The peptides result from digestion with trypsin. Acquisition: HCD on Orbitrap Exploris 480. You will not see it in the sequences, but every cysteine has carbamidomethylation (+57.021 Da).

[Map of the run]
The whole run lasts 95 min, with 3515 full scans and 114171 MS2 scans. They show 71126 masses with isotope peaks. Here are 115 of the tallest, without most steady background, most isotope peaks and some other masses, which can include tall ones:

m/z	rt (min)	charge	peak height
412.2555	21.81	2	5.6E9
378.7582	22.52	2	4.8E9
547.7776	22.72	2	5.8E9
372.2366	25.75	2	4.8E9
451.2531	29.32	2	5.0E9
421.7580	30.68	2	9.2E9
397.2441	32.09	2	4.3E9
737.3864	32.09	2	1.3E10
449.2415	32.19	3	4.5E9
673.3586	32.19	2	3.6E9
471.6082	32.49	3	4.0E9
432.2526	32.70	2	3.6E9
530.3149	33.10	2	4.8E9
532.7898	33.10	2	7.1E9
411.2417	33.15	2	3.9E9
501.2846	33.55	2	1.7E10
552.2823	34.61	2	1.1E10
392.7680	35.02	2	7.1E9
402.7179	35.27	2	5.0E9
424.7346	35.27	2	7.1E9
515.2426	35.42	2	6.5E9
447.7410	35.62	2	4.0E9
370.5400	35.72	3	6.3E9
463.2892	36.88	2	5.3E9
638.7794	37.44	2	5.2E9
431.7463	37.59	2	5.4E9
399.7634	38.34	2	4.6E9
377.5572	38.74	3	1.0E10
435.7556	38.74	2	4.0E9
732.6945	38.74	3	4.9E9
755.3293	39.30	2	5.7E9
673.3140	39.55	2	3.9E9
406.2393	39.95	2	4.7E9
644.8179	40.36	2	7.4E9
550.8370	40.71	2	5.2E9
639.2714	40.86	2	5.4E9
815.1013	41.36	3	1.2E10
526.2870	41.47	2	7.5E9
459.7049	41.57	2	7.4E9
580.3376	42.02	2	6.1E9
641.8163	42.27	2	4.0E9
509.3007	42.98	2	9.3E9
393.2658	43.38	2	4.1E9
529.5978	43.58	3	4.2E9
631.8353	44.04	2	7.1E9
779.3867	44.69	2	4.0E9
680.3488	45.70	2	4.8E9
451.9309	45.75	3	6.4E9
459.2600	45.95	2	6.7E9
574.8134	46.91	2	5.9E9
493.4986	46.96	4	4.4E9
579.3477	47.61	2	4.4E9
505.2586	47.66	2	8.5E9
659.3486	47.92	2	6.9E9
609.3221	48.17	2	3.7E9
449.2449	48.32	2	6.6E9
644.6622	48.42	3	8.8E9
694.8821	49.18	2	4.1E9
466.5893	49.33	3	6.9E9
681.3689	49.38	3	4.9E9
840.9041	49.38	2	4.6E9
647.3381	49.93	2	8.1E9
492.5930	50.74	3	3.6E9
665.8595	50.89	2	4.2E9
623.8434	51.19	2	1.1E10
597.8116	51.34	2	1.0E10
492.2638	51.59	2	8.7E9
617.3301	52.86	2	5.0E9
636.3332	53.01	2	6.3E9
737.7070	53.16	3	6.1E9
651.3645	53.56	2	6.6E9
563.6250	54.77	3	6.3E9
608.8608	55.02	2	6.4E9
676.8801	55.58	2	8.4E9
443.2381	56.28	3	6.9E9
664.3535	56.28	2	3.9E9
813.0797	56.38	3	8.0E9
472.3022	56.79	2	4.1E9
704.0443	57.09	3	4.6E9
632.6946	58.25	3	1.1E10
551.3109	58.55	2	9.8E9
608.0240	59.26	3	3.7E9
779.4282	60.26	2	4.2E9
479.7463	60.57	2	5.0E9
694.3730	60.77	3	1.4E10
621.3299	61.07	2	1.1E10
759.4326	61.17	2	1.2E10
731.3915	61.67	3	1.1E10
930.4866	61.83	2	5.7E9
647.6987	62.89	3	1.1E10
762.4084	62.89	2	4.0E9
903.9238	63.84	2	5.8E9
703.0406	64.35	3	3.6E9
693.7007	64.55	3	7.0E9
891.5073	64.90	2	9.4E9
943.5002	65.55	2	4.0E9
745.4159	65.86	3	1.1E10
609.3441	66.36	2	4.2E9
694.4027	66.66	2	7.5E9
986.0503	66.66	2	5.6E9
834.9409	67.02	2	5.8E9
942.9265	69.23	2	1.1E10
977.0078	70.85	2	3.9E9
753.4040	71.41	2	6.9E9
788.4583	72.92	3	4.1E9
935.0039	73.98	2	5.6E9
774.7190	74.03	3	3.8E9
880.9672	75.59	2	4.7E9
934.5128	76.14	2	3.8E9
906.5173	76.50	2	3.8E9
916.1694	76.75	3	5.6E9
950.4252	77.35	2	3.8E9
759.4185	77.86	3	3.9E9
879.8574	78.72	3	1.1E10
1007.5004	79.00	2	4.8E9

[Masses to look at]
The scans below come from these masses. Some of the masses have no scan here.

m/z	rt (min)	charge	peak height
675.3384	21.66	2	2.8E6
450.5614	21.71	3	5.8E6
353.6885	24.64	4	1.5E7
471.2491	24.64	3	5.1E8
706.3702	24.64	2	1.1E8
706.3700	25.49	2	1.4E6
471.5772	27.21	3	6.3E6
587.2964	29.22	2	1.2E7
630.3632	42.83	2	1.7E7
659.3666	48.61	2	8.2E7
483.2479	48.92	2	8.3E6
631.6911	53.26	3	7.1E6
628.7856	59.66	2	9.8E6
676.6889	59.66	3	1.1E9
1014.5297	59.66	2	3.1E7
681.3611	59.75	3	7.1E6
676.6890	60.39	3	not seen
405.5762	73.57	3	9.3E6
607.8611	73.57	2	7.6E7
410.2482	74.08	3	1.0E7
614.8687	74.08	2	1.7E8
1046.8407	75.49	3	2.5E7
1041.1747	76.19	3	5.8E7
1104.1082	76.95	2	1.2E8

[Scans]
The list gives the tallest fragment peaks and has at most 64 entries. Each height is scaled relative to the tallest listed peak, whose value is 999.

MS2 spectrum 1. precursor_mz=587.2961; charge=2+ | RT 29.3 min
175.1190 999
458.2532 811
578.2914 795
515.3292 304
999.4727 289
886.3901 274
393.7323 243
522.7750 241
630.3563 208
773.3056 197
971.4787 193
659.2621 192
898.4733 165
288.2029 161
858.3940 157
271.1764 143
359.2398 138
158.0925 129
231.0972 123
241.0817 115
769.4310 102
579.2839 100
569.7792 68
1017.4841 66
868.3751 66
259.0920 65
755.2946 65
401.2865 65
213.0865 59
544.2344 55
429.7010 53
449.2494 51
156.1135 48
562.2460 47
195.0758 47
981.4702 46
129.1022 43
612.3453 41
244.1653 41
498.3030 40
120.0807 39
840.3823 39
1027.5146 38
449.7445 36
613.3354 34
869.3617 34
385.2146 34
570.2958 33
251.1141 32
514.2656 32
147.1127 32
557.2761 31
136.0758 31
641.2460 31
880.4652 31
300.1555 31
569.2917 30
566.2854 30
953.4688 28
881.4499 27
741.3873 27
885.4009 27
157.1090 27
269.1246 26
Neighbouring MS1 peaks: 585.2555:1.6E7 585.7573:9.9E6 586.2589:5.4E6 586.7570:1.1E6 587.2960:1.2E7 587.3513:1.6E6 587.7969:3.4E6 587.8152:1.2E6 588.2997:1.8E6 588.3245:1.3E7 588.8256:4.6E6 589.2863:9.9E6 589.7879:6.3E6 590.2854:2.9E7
Candidates, best first:
#1 EEERDNILR (prob. 0.99)
Matched peaks:
y1-H2O: 157.1090
y1-NH3: 158.0925
y1: 175.1190
a2: 231.0972
b2-H2O: 241.0817
b2: 259.0920
y2-NH3: 271.1764
y2: 288.2029
y6-NH3^2: 385.2146
y6^2: 393.7323
y3: 401.2865
y7-H2O^2: 449.2494
y7-NH3^2: 449.7445
y7^2: 458.2532
y4-NH3: 498.3030
y8-NH3^2: 514.2656
y4: 515.3292
y8^2: 522.7750
b4: 544.2344
parent-H2O^2: 578.2914
y5-H2O: 612.3453
y5-NH3: 613.3354
y5: 630.3563
b5-H2O: 641.2460
b5: 659.2621
b6-H2O: 755.2946
y6-NH3: 769.4310
b6: 773.3056
a7: 858.3940
b7-H2O: 868.3751
b7-NH3: 869.3617
b7: 886.3901
y7-NH3: 898.4733
a8: 971.4787
b8-H2O: 981.4702
b8: 999.4727
y8-NH3: 1027.5146

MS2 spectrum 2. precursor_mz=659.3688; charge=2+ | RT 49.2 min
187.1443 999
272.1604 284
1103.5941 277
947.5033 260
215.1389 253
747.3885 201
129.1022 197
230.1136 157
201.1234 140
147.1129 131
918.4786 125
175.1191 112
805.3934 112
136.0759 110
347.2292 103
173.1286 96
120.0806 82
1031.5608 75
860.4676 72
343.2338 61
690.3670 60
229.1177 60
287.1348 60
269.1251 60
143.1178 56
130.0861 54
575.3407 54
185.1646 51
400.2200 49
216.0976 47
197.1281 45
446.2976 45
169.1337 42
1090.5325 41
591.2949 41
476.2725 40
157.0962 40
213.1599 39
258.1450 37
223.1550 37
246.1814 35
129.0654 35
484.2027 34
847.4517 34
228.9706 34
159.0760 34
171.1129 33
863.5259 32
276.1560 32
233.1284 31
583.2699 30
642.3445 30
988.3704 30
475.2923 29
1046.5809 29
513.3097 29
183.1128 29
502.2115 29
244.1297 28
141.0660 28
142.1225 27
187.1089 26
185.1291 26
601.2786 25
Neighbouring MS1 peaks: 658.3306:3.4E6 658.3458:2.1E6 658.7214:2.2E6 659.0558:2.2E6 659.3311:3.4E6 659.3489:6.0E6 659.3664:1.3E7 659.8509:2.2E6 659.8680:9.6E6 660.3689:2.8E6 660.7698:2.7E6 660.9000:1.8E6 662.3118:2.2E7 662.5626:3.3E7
Candidates, best first:
#1 TIGVSIGDEVTVK (prob. 0.99)
Matched peaks:
y1-H2O: 129.1022
y1-NH3: 130.0861
IG-CO internal: 143.1178
y1: 147.1129
GV internal: 157.0962
IG internal: 171.1129
SI-CO internal: 173.1286
SI-H2O internal: 183.1128
VS internal: 187.1089
a2: 187.1443
b2-H2O: 197.1281
SI internal: 201.1234
b2: 215.1389
EV internal: 229.1177
GVS internal: 244.1297
y2: 246.1814
SIG internal: 258.1450
b3: 272.1604
y3: 347.2292
y4: 446.2976
y5: 575.3407
y6: 690.3670
y7: 747.3885
y8: 860.4676
y9: 947.5033
y10: 1046.5809
y11: 1103.5941

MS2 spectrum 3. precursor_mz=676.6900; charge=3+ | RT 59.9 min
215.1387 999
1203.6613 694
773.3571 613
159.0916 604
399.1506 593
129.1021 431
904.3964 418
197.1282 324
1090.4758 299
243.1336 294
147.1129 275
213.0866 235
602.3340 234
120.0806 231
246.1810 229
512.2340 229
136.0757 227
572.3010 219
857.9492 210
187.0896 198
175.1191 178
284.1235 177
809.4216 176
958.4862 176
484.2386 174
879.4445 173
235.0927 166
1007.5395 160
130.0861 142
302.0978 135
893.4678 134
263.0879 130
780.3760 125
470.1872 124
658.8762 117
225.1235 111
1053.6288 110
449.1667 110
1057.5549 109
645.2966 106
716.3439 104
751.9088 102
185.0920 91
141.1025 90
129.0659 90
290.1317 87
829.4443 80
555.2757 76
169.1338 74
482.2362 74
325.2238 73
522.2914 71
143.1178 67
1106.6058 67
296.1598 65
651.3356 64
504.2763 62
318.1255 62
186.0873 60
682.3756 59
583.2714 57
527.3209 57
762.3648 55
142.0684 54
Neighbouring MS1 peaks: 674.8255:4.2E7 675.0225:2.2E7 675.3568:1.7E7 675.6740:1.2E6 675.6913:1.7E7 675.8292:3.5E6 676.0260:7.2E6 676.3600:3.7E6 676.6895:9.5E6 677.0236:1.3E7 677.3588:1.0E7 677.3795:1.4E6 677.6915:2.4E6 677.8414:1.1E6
Candidates, best first:
#1 EIAPDADIPVKVEEFEVK (prob. 0.99)
Matched peaks:
imm(F): 120.0806
y1-H2O: 129.1021
y1-NH3: 130.0861
y1: 147.1129
a2: 215.1387
b2-H2O: 225.1235
b2: 243.1336
y2: 246.1810
APD internal: 284.1235
b3-H2O: 296.1598
DAD internal: 302.0978
PVK internal: 325.2238
PDAD internal: 399.1506
y8^2: 504.2763
PDADI internal: 512.2340
y4: 522.2914
y15^3: 572.3010
y10^2: 602.3340
y5: 651.3356
y11^2: 658.8762
PVKVEE internal: 682.3756
y13^2: 751.9088
y6-H2O: 762.3648
y6: 780.3760
y14^2: 809.4216
y15^2: 857.9492
y7: 879.4445
y16^2: 893.4678
y8: 1007.5395
y9: 1106.6058
y10: 1203.6613

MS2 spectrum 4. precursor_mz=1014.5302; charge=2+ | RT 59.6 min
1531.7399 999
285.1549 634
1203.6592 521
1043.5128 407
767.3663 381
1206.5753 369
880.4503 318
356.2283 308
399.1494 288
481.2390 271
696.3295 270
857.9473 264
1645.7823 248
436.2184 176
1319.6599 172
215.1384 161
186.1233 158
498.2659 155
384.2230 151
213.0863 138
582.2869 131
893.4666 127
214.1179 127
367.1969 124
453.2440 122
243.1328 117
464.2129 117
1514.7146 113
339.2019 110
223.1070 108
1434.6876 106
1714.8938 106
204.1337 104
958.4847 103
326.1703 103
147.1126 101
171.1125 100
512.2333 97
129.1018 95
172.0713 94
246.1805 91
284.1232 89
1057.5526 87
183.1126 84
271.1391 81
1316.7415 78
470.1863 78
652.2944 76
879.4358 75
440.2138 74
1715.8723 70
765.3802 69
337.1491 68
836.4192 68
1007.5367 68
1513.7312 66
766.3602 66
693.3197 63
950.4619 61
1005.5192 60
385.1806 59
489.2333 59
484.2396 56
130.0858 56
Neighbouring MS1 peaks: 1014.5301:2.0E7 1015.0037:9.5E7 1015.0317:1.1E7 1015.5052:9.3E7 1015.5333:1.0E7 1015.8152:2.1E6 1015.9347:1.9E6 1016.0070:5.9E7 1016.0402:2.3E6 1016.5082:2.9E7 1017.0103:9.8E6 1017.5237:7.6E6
Same neutral mass as scan 3, in a different charge state and at about the same time. Shared peaks include scan 3's b2, y1, y2, y7, y8, y10, y15^2 and y16^2.
Candidates, best first:
#1 EIAPDADIPVKVEEFEVK (prob. 0.90)
Matched peaks:
y1-H2O: 129.1018
y1-NH3: 130.0858
y1: 147.1126
a2: 215.1384
b2: 243.1328
y2: 246.1805
y15^2: 857.9473
y7: 879.4358
y16^2: 893.4666
parent-H2O^2: 1005.5192
y8: 1007.5367
y10: 1203.6592
y11: 1316.7415
y15: 1714.8938

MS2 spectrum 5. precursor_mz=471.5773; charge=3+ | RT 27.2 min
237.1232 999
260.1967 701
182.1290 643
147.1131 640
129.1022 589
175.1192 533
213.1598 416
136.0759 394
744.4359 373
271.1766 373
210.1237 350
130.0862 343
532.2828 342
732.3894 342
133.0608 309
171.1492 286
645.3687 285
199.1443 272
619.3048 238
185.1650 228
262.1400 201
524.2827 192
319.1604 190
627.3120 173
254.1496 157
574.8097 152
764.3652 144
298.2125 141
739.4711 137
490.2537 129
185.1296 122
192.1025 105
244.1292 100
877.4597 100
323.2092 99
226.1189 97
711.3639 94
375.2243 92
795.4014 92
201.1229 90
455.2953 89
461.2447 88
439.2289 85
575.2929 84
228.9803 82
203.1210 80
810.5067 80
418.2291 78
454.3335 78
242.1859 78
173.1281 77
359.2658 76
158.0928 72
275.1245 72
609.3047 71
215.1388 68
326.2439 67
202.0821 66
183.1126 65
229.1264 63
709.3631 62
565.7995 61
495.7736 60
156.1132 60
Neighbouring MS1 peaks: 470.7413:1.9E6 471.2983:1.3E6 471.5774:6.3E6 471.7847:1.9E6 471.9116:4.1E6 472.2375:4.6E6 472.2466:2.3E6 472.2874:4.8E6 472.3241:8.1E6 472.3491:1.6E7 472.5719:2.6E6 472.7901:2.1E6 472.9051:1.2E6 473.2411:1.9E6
Candidates, best first:
#1 TYGTILHHN[Deamidated]LDK (prob. 0.98)
Matched peaks:
y1-H2O: 129.1022
y1-NH3: 130.0862
imm(Y): 136.0759
y1: 147.1131
a2: 237.1232
y2-H2O: 244.1292
y2: 262.1400
y3: 375.2243
y7^2: 439.2289
y4: 490.2537
y8^2: 495.7736
y10-H2O^2: 565.7995
y10^2: 574.8097
y5-H2O: 609.3047
y5: 627.3120
y6: 764.3652
y7: 877.4597

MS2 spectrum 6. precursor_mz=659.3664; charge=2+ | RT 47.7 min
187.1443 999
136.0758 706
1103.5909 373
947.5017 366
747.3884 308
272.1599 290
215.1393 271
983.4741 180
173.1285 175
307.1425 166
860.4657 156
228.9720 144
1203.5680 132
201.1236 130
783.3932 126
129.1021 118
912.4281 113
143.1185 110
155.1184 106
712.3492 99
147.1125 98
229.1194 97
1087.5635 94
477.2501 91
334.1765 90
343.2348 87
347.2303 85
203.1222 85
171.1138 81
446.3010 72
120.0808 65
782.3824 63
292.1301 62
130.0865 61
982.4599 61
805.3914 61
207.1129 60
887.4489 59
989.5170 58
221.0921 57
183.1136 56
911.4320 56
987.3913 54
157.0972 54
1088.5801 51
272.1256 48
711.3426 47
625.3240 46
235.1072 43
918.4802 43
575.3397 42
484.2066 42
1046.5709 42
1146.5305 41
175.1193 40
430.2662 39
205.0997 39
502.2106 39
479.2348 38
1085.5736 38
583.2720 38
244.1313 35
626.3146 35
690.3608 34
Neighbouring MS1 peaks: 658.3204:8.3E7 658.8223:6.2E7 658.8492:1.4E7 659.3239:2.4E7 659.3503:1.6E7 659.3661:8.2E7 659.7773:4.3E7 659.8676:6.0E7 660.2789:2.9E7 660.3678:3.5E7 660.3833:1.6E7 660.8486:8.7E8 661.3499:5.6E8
The same precursor as scan 2. The peaks in common include that scan's y4, y5, y6, y7, y8, y9, y10 and y11.
Candidates, best first:
#1 TIGVSIGDEVTVK (prob. 0.99)
Matched peaks:
y1-H2O: 129.1021
y1-NH3: 130.0865
y1: 147.1125
GV internal: 157.0972
SI-CO internal: 173.1285
SI-H2O internal: 183.1136
a2: 187.1443
SI internal: 201.1236
b2: 215.1393
EV internal: 229.1194
b3: 272.1599
y3: 347.2303
y4: 446.3010
y5: 575.3397
y6: 690.3608
y7: 747.3884
y8: 860.4657
y9: 947.5017
y10: 1046.5709
y11-H2O: 1085.5736
y11: 1103.5909
Probable co-eluting peptide: LGYAEASFGLCK (2+), giving b2 171.1138, y2 307.1425, b3 334.1765, y4 477.2501, y7 782.3824, y8 911.4320, y9 982.4599

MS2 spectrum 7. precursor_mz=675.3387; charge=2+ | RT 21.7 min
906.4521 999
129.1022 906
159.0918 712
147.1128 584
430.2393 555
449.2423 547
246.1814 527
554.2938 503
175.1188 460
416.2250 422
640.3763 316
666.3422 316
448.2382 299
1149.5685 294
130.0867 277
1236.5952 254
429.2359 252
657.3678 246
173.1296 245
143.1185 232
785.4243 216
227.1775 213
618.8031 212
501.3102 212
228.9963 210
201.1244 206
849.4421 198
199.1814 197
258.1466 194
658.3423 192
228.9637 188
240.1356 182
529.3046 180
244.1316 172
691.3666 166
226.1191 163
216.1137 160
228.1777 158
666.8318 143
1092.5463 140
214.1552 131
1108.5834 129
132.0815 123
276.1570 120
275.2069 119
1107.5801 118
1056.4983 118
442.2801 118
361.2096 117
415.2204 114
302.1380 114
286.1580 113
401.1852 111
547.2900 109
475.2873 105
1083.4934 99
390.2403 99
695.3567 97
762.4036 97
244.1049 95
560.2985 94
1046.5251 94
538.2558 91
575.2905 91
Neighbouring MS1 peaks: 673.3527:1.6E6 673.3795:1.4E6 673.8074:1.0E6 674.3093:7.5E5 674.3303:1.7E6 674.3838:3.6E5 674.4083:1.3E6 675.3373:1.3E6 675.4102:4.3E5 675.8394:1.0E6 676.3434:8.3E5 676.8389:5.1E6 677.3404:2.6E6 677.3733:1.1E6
Candidates, best first:
#1 ISGWGSASEAKEK (prob. 0.99)
Matched peaks:
y1-H2O: 129.1022
y1-NH3: 130.0867
y1: 147.1128
imm(W): 159.0918
a2: 173.1296
b2: 201.1244
b3-H2O: 240.1356
b3: 258.1466
y2: 276.1570
y8-H2O^2: 416.2250
y4: 475.2873
y10-NH3^2: 538.2558
y11^2: 575.2905
y12^2: 618.8031
parent-H2O^2: 666.3422
parent-NH3^2: 666.8318
y6: 691.3666
y7: 762.4036
y8: 849.4421
y9: 906.4521
b11-H2O: 1056.4983
y10: 1092.5463
y11: 1149.5685
y12: 1236.5952

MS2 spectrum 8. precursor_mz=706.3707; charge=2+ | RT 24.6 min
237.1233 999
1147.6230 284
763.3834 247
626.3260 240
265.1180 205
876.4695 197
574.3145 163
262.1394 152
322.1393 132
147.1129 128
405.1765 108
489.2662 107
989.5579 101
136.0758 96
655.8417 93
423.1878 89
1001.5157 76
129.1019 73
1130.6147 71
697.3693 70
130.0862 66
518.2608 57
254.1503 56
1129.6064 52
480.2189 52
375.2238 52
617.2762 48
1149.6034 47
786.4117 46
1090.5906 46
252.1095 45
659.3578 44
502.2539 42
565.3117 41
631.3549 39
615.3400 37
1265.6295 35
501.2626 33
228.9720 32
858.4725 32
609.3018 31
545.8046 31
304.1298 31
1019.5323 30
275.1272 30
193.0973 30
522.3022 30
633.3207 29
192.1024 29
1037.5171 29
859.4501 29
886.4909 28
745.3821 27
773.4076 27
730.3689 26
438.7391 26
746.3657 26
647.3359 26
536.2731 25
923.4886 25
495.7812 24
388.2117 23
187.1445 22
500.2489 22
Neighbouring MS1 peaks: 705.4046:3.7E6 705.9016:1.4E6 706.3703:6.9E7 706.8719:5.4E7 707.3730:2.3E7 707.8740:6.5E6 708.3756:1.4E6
Relative to scan 5, this peptide measures about 0.98 Da lighter. Shared peaks include scan 5's y1, y2 and y3. Moved by the same mass, divided by the ion's charge: that scan's y4 to 489.2662, y5 to 626.3260, y6 to 763.3834, y7 to 876.4695, y7^2 to 438.7391.
Candidates, best first:
#1 TYGTILHHNLDK (prob. 0.99)
Matched peaks:
y1-H2O: 129.1019
y1-NH3: 130.0862
imm(Y): 136.0758
y1: 147.1129
a2: 237.1233
HN internal: 252.1095
y2: 262.1394
b2: 265.1180
HH internal: 275.1272
b3-H2O: 304.1298
b3: 322.1393
y3: 375.2238
LHH internal: 388.2117
b4-H2O: 405.1765
b4: 423.1878
y7^2: 438.7391
HNLD internal: 480.2189
y4: 489.2662
LHHN internal: 502.2539
b5-H2O: 518.2608
b5: 536.2731
y9^2: 545.8046
y10-H2O^2: 565.3117
y10^2: 574.3145
y5-NH3: 609.3018
y5: 626.3260
b11^2: 633.3207
y11-NH3^2: 647.3359
y11^2: 655.8417
parent-H2O^2: 697.3693
y6-H2O: 745.3821
y6-NH3: 746.3657
y6: 763.3834
b7: 786.4117
y7-NH3: 859.4501
y7: 876.4695
y8: 989.5579
b9: 1037.5171
y9: 1090.5906
y10-H2O: 1129.6064
y10-H2O+i: 1130.6147
y10: 1147.6230
b11: 1265.6295

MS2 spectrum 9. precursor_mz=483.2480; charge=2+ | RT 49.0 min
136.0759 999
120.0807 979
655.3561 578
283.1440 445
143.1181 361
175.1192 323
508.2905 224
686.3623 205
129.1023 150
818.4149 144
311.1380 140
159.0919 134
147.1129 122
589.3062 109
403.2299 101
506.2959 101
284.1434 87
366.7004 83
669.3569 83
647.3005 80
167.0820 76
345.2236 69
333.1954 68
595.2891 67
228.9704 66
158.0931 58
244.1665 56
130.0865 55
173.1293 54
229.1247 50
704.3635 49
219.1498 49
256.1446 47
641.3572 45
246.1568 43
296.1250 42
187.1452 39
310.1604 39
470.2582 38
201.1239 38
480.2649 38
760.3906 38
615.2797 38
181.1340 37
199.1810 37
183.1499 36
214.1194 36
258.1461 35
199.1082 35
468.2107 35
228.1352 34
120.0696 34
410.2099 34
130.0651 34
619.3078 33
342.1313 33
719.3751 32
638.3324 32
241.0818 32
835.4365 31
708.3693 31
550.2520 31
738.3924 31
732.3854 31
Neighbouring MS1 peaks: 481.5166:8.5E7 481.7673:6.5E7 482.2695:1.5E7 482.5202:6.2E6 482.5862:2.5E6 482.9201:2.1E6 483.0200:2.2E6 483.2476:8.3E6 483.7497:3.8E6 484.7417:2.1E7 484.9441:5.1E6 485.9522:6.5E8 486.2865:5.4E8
Candidates, best first:
#1 FYFYVAR (prob. 0.99)
Matched peaks:
imm(F): 120.0807
imm(Y): 136.0759
y1-NH3: 158.0931
y1: 175.1192
y2: 246.1568
a2: 283.1440
b2: 311.1380
y3: 345.2236
FYV internal: 410.2099
y4: 508.2905
y5-NH3: 638.3324
y5: 655.3561
y6: 818.4149

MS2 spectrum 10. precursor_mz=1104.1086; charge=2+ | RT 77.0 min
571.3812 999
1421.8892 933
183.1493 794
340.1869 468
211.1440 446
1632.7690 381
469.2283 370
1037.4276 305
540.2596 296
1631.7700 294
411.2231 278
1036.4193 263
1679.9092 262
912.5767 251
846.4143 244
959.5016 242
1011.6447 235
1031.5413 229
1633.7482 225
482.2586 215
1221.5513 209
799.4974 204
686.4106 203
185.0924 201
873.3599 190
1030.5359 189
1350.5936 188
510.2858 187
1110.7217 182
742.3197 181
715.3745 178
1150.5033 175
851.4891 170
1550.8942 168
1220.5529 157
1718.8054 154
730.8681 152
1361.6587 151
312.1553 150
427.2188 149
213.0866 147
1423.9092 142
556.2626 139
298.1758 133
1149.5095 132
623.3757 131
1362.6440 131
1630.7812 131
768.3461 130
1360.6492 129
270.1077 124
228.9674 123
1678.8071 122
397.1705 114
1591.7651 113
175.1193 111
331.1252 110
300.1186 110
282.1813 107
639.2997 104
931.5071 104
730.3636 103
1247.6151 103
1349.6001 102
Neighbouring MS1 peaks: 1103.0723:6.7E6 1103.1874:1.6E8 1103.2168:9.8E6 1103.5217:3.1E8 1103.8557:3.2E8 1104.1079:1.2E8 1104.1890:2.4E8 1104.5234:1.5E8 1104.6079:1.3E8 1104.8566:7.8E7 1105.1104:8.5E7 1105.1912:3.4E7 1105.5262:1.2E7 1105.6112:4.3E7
Candidates, best first:
#1 ETSPIEEPDVVVILDPTLLK (prob. 0.90)
Matched peaks:
b2-H2O: 213.0866
SPI internal: 298.1758
b3-H2O: 300.1186
PDV internal: 312.1553
PIE internal: 340.1869
b4-H2O: 397.1705
PDVV internal: 411.2231
SPIE internal: 427.2188
PIEE internal: 469.2283
y5: 571.3812
PDVVVI internal: 623.3757
b6-H2O: 639.2997
y6: 686.4106
b7-H2O: 768.3461
y7: 799.4974
y8: 912.5767
y9: 1011.6447
y10: 1110.7217
y13: 1421.8892
y14: 1550.8942

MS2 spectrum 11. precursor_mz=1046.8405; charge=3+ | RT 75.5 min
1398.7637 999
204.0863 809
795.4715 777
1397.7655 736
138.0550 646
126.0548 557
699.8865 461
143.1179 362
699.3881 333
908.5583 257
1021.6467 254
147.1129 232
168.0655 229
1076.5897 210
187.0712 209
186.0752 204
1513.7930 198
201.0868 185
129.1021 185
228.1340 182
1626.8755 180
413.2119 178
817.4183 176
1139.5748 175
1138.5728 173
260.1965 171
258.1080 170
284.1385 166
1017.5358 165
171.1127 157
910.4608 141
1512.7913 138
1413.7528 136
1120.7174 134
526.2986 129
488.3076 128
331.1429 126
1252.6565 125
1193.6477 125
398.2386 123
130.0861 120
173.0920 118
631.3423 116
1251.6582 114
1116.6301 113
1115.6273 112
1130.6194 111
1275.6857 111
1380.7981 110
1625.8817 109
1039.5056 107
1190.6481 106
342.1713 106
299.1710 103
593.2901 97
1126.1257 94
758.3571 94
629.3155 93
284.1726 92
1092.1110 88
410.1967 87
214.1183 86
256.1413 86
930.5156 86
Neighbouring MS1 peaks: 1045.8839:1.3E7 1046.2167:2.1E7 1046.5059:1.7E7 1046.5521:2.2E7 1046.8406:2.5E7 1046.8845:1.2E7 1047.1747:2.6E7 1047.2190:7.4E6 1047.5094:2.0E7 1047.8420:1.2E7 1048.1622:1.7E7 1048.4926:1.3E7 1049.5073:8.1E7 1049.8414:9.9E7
Candidates, best first:
#1 AEEEAM[Oxidation]SNAFFREPVPWITVWGQIADK at M+1 (prob. 0.85)
Matched peaks:
y1-H2O: 129.1021
y1-NH3: 130.0861
y1: 147.1129
a2: 173.0920
b2: 201.0868
y6: 631.3423
y7: 817.4183
y9: 1017.5358
y10: 1130.6194
y12: 1413.7528

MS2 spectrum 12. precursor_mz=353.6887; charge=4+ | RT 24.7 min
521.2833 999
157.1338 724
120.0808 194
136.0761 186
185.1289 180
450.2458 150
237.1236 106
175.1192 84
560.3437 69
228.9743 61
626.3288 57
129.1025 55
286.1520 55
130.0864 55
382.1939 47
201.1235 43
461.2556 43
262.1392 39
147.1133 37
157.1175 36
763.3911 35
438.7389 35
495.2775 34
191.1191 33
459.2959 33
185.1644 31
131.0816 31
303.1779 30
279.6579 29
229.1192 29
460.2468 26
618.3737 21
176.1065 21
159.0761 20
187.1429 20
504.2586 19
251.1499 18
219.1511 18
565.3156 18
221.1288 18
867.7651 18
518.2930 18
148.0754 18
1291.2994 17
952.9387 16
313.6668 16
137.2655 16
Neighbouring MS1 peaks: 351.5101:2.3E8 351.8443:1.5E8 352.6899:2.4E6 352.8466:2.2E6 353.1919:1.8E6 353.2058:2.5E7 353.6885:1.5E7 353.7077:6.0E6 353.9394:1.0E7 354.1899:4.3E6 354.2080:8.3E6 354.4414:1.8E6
The same neutral mass as scan 8, at another charge and at about the same time. The peaks in common include scan 8's y1, y2, y5, y6 and y7^2.
Candidates, best first:
#1 TYGTILHHNLDK (prob. 0.99)
Matched peaks:
y1-H2O: 129.1025
y1-NH3: 130.0864
imm(Y): 136.0761
y1: 147.1133
a2: 237.1236
y2: 262.1392
y5^2: 313.6668
y6^2: 382.1939
y7^2: 438.7389
y8^2: 495.2775
y10-H2O^2: 565.3156
y5: 626.3288
y6: 763.3911

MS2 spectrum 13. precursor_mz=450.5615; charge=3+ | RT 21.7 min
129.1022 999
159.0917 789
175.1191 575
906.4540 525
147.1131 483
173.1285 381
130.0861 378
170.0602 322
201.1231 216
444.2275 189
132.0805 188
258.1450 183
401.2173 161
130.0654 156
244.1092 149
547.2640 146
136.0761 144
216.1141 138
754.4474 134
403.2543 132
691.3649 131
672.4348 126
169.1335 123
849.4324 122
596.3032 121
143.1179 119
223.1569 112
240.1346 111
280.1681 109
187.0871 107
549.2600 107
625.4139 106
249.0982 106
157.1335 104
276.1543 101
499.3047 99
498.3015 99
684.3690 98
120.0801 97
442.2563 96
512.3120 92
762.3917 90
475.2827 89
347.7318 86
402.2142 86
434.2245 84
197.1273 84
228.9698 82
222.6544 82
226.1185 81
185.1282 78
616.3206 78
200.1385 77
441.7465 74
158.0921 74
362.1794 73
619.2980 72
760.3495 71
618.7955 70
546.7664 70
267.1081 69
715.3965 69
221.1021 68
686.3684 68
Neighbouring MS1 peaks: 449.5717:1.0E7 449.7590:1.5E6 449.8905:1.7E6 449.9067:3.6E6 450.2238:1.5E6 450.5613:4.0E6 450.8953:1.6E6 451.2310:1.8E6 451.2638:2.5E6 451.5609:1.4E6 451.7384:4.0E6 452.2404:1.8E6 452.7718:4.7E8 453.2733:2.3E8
Same neutral mass as scan 7, at another charge and at about the same time. The peaks in common include that scan's y1, y2, y4, y6, y7, y8, y9 and y12^2.
Candidates, best first:
#1 ISGWGSASEAKEK (prob. 0.99)
Matched peaks:
y1-H2O: 129.1022
y1-NH3: 130.0861
y1: 147.1131
imm(W): 159.0917
a2: 173.1285
b2: 201.1231
b3-H2O: 240.1346
b3: 258.1450
y2: 276.1543
b4: 444.2275
y4: 475.2827
y10^2: 546.7664
y12^2: 618.7955
y12^2+i: 619.2980
y6: 691.3649
y7: 762.3917
y8: 849.4324
y9: 906.4540

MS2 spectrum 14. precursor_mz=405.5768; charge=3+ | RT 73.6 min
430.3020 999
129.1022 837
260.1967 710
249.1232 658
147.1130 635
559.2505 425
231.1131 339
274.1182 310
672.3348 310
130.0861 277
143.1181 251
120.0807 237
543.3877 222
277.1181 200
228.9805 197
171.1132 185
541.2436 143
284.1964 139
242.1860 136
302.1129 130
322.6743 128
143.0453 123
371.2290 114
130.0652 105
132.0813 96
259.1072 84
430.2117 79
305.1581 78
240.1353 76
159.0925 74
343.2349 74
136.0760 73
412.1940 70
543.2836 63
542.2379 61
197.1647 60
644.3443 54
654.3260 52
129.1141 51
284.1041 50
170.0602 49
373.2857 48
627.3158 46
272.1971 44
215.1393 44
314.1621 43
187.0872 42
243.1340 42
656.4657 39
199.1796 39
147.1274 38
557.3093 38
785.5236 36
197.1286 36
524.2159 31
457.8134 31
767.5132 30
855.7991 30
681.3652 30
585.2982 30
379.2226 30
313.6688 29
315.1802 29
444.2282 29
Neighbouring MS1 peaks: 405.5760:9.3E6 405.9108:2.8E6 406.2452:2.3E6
Candidates, best first:
#1 DWKELLGILK (prob. 0.99)
Matched peaks:
y1-H2O: 129.1022
y1-NH3: 130.0861
LG-CO internal: 143.1181
y1: 147.1130
imm(W): 159.0925
LG internal: 171.1132
EL-CO internal: 215.1393
y2-H2O: 242.1860
EL internal: 243.1340
y2: 260.1967
y5^2: 272.1971
a2: 274.1182
b2-H2O: 284.1041
LLG internal: 284.1964
b2: 302.1129
WK internal: 315.1802
KEL internal: 371.2290
y3: 373.2857
b3-H2O: 412.1940
b3: 430.2117
y4: 430.3020
b4-H2O: 541.2436
y5: 543.3877
WKEL internal: 557.3093
b4: 559.2505
a5: 644.3443
b5-H2O: 654.3260
y6: 656.4657
b5: 672.3348

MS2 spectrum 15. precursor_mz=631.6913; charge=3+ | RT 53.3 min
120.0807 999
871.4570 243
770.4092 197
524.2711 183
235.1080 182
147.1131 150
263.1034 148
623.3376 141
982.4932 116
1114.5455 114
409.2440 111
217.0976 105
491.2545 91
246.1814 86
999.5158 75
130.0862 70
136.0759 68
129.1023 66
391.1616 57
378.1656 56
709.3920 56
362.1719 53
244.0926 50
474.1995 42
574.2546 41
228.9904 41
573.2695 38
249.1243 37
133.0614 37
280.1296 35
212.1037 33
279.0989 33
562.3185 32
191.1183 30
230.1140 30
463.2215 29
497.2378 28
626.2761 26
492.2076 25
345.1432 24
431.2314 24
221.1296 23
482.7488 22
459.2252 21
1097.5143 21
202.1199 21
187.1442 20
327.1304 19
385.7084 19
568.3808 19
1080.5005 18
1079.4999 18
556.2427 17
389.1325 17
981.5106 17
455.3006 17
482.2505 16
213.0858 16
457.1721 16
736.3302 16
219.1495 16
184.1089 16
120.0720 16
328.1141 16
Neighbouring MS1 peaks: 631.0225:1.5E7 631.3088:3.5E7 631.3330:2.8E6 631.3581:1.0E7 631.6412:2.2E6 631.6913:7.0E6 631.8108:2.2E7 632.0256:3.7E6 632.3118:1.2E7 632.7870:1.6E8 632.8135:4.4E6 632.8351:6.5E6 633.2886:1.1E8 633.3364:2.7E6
Candidates, best first: no peptide assigned
A peptide near this m/z would explain some peaks: FDQTFVDYVK (2+), giving y1 147.1131, y2 246.1814, b2 263.1034, b3 391.1616, y3 409.2440, b4 492.2076, y4 524.2711, y5 623.3376, y6 770.4092, y7 871.4570, y8 999.5158, y9 1114.5455

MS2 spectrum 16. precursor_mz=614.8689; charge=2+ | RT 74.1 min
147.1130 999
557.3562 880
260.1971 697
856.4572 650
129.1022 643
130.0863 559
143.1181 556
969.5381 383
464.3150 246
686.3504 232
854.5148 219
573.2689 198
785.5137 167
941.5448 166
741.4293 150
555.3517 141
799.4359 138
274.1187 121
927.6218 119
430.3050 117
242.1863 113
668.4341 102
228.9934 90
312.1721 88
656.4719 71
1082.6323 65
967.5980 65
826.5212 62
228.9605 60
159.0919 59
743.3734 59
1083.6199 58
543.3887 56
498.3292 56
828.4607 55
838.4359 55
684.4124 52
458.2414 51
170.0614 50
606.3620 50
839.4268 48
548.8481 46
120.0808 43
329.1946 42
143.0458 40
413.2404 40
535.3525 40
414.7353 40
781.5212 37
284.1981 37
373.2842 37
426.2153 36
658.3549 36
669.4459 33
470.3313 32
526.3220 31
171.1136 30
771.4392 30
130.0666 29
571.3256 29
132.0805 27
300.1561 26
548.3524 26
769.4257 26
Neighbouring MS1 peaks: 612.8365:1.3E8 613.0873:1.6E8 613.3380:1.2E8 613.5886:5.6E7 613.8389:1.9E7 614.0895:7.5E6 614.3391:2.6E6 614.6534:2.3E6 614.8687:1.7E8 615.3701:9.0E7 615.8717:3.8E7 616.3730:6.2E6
Relative to scan 14, this peptide measures about 14.01 Da heavier. Shared peaks include scan 14's y1, y2, y3, y4, y5 and y6. Shifted by that mass: that scan's b4 to 573.2689, b5 to 686.3504.
Candidates, best first:
#1 DWK[Methyl]ELLGILK (prob. 0.90)
Matched peaks:
y1-H2O: 129.1022
y1-NH3: 130.0863
LG-CO internal: 143.1181
y1: 147.1130
imm(W): 159.0919
LG internal: 171.1136
y2-H2O: 242.1863
y2: 260.1971
a2: 274.1187
LLG internal: 284.1981
y3: 373.2842
ELLG internal: 413.2404
b3-H2O: 426.2153
y4: 430.3050
WK[Methyl]E internal: 458.2414
y8^2: 464.3150
K[Methyl]ELL internal: 498.3292
y5: 543.3887
y9-H2O^2: 548.3524
y9-NH3^2: 548.8481
y9^2: 557.3562
WK[Methyl]EL internal: 571.3256
b4: 573.2689
parent-NH3^2: 606.3620
y6: 656.4719
a5: 658.3549
b5: 686.3504
a6: 771.4392
y7: 785.5137
b6: 799.4359
a7: 828.4607
b7-H2O: 838.4359
b7-NH3: 839.4268
b7: 856.4572
y8: 927.6218
a8: 941.5448
b8: 969.5381
b9: 1082.6323

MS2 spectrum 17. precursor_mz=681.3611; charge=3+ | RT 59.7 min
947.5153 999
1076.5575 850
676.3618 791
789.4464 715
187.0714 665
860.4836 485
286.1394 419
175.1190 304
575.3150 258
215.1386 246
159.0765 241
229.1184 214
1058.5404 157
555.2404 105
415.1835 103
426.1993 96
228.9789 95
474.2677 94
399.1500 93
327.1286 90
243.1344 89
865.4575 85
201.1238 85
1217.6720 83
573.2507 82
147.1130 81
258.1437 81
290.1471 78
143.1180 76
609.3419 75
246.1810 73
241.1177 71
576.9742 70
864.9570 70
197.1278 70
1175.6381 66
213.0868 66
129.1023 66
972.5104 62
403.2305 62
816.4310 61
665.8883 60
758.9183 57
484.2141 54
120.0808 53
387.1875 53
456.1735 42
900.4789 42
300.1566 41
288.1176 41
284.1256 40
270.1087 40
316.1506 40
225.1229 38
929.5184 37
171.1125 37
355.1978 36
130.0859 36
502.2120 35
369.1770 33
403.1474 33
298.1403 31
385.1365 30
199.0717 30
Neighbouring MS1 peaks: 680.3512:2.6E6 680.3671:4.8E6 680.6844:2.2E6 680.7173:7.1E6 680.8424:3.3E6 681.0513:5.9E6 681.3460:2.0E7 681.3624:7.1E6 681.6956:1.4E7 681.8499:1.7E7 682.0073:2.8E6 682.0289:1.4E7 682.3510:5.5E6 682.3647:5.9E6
Candidates, best first:
#1 EIAPDADIPVK[Methyl]VEEFEVK (prob. 0.15)
#2 EIAPDADIPVKVE[Methyl]EFEVK (prob. 0.10)
#3 EIAPDADIPVKVEEFE[Methyl]VK (prob. 0.10)
#4 EIAPDADIPVKVEE[Methyl]FEVK (prob. 0.10)
Matched peaks for the leading candidate:
imm(F): 120.0808
y1-H2O: 129.1023
y1-NH3: 130.0859
y1: 147.1130
a2: 215.1386
b2-H2O: 225.1229
b2: 243.1344
y2: 246.1810
y15^3: 576.9742
y10^2: 609.3419
y11^2: 665.8883
y13^2: 758.9183
y14^2: 816.4310
y15^2: 864.9570
y15^2+i: 865.4575
y16^2: 900.4789
y10: 1217.6720

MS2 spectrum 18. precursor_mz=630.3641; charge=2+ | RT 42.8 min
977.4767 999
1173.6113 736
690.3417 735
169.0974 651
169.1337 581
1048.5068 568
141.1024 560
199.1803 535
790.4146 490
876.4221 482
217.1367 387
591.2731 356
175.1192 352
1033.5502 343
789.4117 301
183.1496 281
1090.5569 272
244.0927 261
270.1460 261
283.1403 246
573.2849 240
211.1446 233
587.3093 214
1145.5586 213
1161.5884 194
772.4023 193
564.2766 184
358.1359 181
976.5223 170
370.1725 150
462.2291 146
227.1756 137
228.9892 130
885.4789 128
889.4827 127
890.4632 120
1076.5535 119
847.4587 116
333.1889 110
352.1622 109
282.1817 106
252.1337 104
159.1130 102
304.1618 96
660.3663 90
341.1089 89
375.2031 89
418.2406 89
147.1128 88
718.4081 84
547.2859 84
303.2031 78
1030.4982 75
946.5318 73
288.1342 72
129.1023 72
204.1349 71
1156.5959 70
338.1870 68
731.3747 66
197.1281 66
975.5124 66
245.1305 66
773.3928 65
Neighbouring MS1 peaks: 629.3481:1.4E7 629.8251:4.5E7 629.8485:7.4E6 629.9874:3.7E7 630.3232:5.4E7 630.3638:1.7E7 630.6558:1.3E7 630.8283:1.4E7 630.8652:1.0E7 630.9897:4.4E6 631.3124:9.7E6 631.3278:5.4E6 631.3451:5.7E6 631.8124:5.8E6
Candidates, best first:
#1 LISVESTNIVGK (prob. 0.90)
Matched peaks:
y1-H2O: 129.1023
y1: 147.1128
a2: 199.1803
y2: 204.1349
b2: 227.1756
y3: 303.2031
y7: 718.4081
y8: 847.4587
y9: 946.5318
y10: 1033.5502

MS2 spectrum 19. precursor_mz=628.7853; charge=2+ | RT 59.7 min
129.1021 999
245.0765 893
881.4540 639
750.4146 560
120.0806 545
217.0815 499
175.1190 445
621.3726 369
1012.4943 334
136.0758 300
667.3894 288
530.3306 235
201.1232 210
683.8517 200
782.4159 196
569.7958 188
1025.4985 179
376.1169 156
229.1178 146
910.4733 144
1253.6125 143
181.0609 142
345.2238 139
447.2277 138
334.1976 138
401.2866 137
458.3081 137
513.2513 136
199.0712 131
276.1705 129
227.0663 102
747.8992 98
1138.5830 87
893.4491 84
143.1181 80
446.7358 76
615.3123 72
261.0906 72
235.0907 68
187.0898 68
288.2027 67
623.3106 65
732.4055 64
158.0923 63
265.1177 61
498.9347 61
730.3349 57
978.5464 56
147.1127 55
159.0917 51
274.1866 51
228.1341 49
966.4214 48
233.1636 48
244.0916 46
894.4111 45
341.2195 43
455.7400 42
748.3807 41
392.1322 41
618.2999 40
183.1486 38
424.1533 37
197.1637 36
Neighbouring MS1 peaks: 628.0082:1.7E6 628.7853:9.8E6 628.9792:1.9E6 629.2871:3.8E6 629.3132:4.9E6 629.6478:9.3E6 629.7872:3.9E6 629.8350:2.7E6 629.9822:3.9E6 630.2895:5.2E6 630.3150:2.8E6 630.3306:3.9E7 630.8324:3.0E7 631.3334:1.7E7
Candidates, best first:
#1 DEMMEYLAVR (prob. 0.99)
Matched peaks:
imm(Y): 136.0758
y1-NH3: 158.0923
y1: 175.1190
a2: 217.0815
b2-H2O: 227.0663
b2: 245.0765
EM internal: 261.0906
y2: 274.1866
y3: 345.2238
b3: 376.1169
EMM internal: 392.1322
MEY internal: 424.1533
y4: 458.3081
y5: 621.3726
y6-H2O: 732.4055
y6: 750.4146
y7: 881.4540
y8: 1012.4943

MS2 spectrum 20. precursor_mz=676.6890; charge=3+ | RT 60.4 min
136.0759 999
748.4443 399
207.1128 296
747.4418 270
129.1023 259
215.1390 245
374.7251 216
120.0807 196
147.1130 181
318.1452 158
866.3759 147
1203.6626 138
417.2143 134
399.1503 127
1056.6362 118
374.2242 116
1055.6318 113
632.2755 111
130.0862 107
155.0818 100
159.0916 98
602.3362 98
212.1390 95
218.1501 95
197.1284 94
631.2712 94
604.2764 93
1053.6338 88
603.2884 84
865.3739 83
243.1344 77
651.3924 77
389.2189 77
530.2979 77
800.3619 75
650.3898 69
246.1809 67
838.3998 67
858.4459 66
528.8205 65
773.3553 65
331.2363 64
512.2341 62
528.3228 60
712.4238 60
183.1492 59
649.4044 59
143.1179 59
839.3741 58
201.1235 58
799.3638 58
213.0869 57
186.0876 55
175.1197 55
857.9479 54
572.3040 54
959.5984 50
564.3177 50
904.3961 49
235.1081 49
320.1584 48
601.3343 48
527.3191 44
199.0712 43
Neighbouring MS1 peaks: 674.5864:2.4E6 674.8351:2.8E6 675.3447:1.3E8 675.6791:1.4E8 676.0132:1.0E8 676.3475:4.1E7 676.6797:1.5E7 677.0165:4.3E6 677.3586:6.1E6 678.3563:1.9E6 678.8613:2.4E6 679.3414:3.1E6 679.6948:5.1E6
The same neutral mass as scan 4, in a different charge state. Shared peaks include scan 4's b2, y1, y2, y10 and y15^2.
Candidates, best first:
#1 EIAPDADIPVKVEEFEVK (prob. 0.90)
Matched peaks:
imm(F): 120.0807
y1-H2O: 129.1023
y1-NH3: 130.0862
y1: 147.1130
a2: 215.1390
b2: 243.1344
y2: 246.1809
y15^3: 572.3040
y10^2: 602.3362
y15^2: 857.9479
y15^2+i: 858.4459
y10: 1203.6626

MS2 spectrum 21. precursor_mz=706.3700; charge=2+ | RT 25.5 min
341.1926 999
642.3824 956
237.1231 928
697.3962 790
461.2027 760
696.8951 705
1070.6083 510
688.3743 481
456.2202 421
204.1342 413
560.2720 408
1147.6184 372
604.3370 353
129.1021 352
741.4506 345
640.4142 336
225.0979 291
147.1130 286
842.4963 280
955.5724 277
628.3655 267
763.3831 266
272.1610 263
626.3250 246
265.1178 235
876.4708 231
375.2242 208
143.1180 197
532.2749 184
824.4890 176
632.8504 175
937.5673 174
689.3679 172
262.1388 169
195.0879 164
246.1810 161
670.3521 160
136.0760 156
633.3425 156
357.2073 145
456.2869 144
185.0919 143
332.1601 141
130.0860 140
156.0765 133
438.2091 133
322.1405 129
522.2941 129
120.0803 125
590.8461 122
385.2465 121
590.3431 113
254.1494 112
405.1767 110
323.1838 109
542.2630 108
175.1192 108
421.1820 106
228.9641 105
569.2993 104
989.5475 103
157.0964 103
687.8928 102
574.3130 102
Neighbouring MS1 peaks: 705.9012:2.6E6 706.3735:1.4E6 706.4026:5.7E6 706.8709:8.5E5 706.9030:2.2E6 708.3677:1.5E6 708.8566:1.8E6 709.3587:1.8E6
The same neutral mass as scan 12, at another charge. Shared peaks include scan 12's y1, y2, y5 and y6.
Candidates, best first:
#1 TYGTILHHNLDK (prob. 0.99)
Matched peaks:
y1-H2O: 129.1021
y1-NH3: 130.0860
imm(Y): 136.0760
y1: 147.1130
a2: 237.1231
GTI-H2O internal: 254.1494
y2: 262.1388
b2: 265.1178
GTI internal: 272.1610
b3: 322.1405
y3-H2O: 357.2073
y3: 375.2242
GTIL internal: 385.2465
b4-H2O: 405.1767
y10^2: 574.3130
y5: 626.3250
y6: 763.3831
y7: 876.4708
y8: 989.5475
y10: 1147.6184

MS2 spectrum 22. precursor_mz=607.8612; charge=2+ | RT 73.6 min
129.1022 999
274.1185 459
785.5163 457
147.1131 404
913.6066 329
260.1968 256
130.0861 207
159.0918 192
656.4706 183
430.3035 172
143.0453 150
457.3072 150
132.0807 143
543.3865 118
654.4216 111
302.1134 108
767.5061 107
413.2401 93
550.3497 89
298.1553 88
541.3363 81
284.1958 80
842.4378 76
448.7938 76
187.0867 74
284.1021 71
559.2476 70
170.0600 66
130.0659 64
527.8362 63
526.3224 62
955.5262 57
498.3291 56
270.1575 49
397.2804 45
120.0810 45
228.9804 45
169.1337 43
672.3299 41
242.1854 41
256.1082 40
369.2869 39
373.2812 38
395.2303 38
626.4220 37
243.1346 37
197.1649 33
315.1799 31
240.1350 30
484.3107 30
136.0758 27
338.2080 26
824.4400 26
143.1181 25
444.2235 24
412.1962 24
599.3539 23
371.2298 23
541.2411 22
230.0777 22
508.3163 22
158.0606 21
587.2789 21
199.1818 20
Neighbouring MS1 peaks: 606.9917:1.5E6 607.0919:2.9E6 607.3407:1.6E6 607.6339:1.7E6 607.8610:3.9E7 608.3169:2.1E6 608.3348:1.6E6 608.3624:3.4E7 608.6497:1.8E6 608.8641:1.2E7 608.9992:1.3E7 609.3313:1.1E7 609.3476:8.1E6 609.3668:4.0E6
The same neutral mass as scan 14, in a different charge state and at about the same time. Recurring here: that scan's b4, b5, y1, y2, y3, y4, y5 and y6.
Candidates, best first:
#1 DWKELLGILK (prob. 0.99)
Matched peaks:
y1-H2O: 129.1022
y1-NH3: 130.0861
y1: 147.1131
imm(W): 159.0918
y2-H2O: 242.1854
EL internal: 243.1346
y2: 260.1968
a2: 274.1185
b2-H2O: 284.1021
LLG internal: 284.1958
b2: 302.1134
WK internal: 315.1799
KEL internal: 371.2298
y3: 373.2812
LLGI internal: 397.2804
b3-H2O: 412.1962
ELLG internal: 413.2401
y4: 430.3035
WKE internal: 444.2235
y8-NH3^2: 448.7938
y8^2: 457.3072
KELL internal: 484.3107
b4-H2O: 541.2411
y9-H2O^2: 541.3363
y5: 543.3865
y9^2: 550.3497
b4: 559.2476
parent-NH3^2: 599.3539
y6: 656.4706
b5: 672.3299
y7-H2O: 767.5061
y7: 785.5163
b7: 842.4378
y8: 913.6066
b8: 955.5262

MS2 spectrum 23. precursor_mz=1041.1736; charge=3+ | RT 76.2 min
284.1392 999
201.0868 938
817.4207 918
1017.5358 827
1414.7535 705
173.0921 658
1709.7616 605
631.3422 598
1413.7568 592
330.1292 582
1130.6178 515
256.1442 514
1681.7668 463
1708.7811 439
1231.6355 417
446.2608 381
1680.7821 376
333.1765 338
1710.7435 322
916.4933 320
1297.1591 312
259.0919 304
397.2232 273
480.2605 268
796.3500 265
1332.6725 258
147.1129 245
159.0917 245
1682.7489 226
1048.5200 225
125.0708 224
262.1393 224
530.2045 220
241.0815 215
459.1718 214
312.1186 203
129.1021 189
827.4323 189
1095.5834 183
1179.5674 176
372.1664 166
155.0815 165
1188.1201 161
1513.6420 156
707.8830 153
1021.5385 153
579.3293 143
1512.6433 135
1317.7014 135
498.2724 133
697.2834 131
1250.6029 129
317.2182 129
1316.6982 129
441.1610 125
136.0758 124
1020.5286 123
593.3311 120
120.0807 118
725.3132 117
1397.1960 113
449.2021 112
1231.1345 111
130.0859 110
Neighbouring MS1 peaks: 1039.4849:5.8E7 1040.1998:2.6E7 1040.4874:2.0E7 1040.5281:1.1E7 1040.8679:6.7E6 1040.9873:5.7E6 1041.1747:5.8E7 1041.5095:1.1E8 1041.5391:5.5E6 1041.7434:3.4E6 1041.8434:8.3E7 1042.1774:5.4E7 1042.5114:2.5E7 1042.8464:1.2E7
Candidates, best first:
#1 AEEEAMSNAFFREPVPWITVWGQIADK (prob. 0.99)
Matched peaks:
imm(F): 120.0807
y1-H2O: 129.1021
y1-NH3: 130.0859
y1: 147.1129
imm(W): 159.0917
a2: 173.0921
b2: 201.0868
EE-H2O internal: 241.0815
PW-CO internal: 256.1442
EE internal: 259.0919
y2: 262.1393
PW internal: 284.1392
b3-H2O: 312.1186
b3: 330.1292
y3: 333.1765
WGQ internal: 372.1664
PWI internal: 397.2232
b4-H2O: 441.1610
y4: 446.2608
b4: 459.1718
PVPW internal: 480.2605
PWIT internal: 498.2724
b5: 530.2045
y6: 631.3422
b14-H2O^2: 796.3500
y7: 817.4207
y8: 916.4933
y9: 1017.5358
y17^2: 1021.5385
y10: 1130.6178
y21^2: 1231.1345
y11: 1316.6982
y11+i: 1317.7014
y12: 1413.7568
y12+i: 1414.7535
b13: 1512.6433
b13+i: 1513.6420

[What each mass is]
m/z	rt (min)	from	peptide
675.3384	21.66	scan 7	ISGWGSASEAKEK
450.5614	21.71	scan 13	ISGWGSASEAKEK
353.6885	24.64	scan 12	TYGTILHHNLDK
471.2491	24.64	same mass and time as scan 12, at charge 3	TYGTILHHNLDK
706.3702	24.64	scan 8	TYGTILHHNLDK
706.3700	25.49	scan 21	TYGTILHHNLDK
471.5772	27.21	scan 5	TYGTILHHN[Deamidated]LDK
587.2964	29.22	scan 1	EEERDNILR
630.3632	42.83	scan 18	LISVESTNIVGK
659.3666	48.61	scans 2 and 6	TIGVSIGDEVTVK
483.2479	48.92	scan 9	FYFYVAR
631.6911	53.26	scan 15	unlabelled
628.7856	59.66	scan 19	DEMMEYLAVR
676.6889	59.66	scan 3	EIAPDADIPVKVEEFEVK
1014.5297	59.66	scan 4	EIAPDADIPVKVEEFEVK
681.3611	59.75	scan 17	EIAPDADIPVK[Methyl]VEEFEVK (only a guess)
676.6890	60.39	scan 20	EIAPDADIPVKVEEFEVK
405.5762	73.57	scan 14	DWKELLGILK
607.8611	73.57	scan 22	DWKELLGILK
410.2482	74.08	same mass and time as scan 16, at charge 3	DWK[Methyl]ELLGILK
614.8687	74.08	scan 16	DWK[Methyl]ELLGILK
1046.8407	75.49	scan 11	AEEEAM[Oxidation]SNAFFREPVPWITVWGQIADK at M+1
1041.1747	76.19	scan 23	AEEEAMSNAFFREPVPWITVWGQIADK
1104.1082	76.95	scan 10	ETSPIEEPDVVVILDPTLLK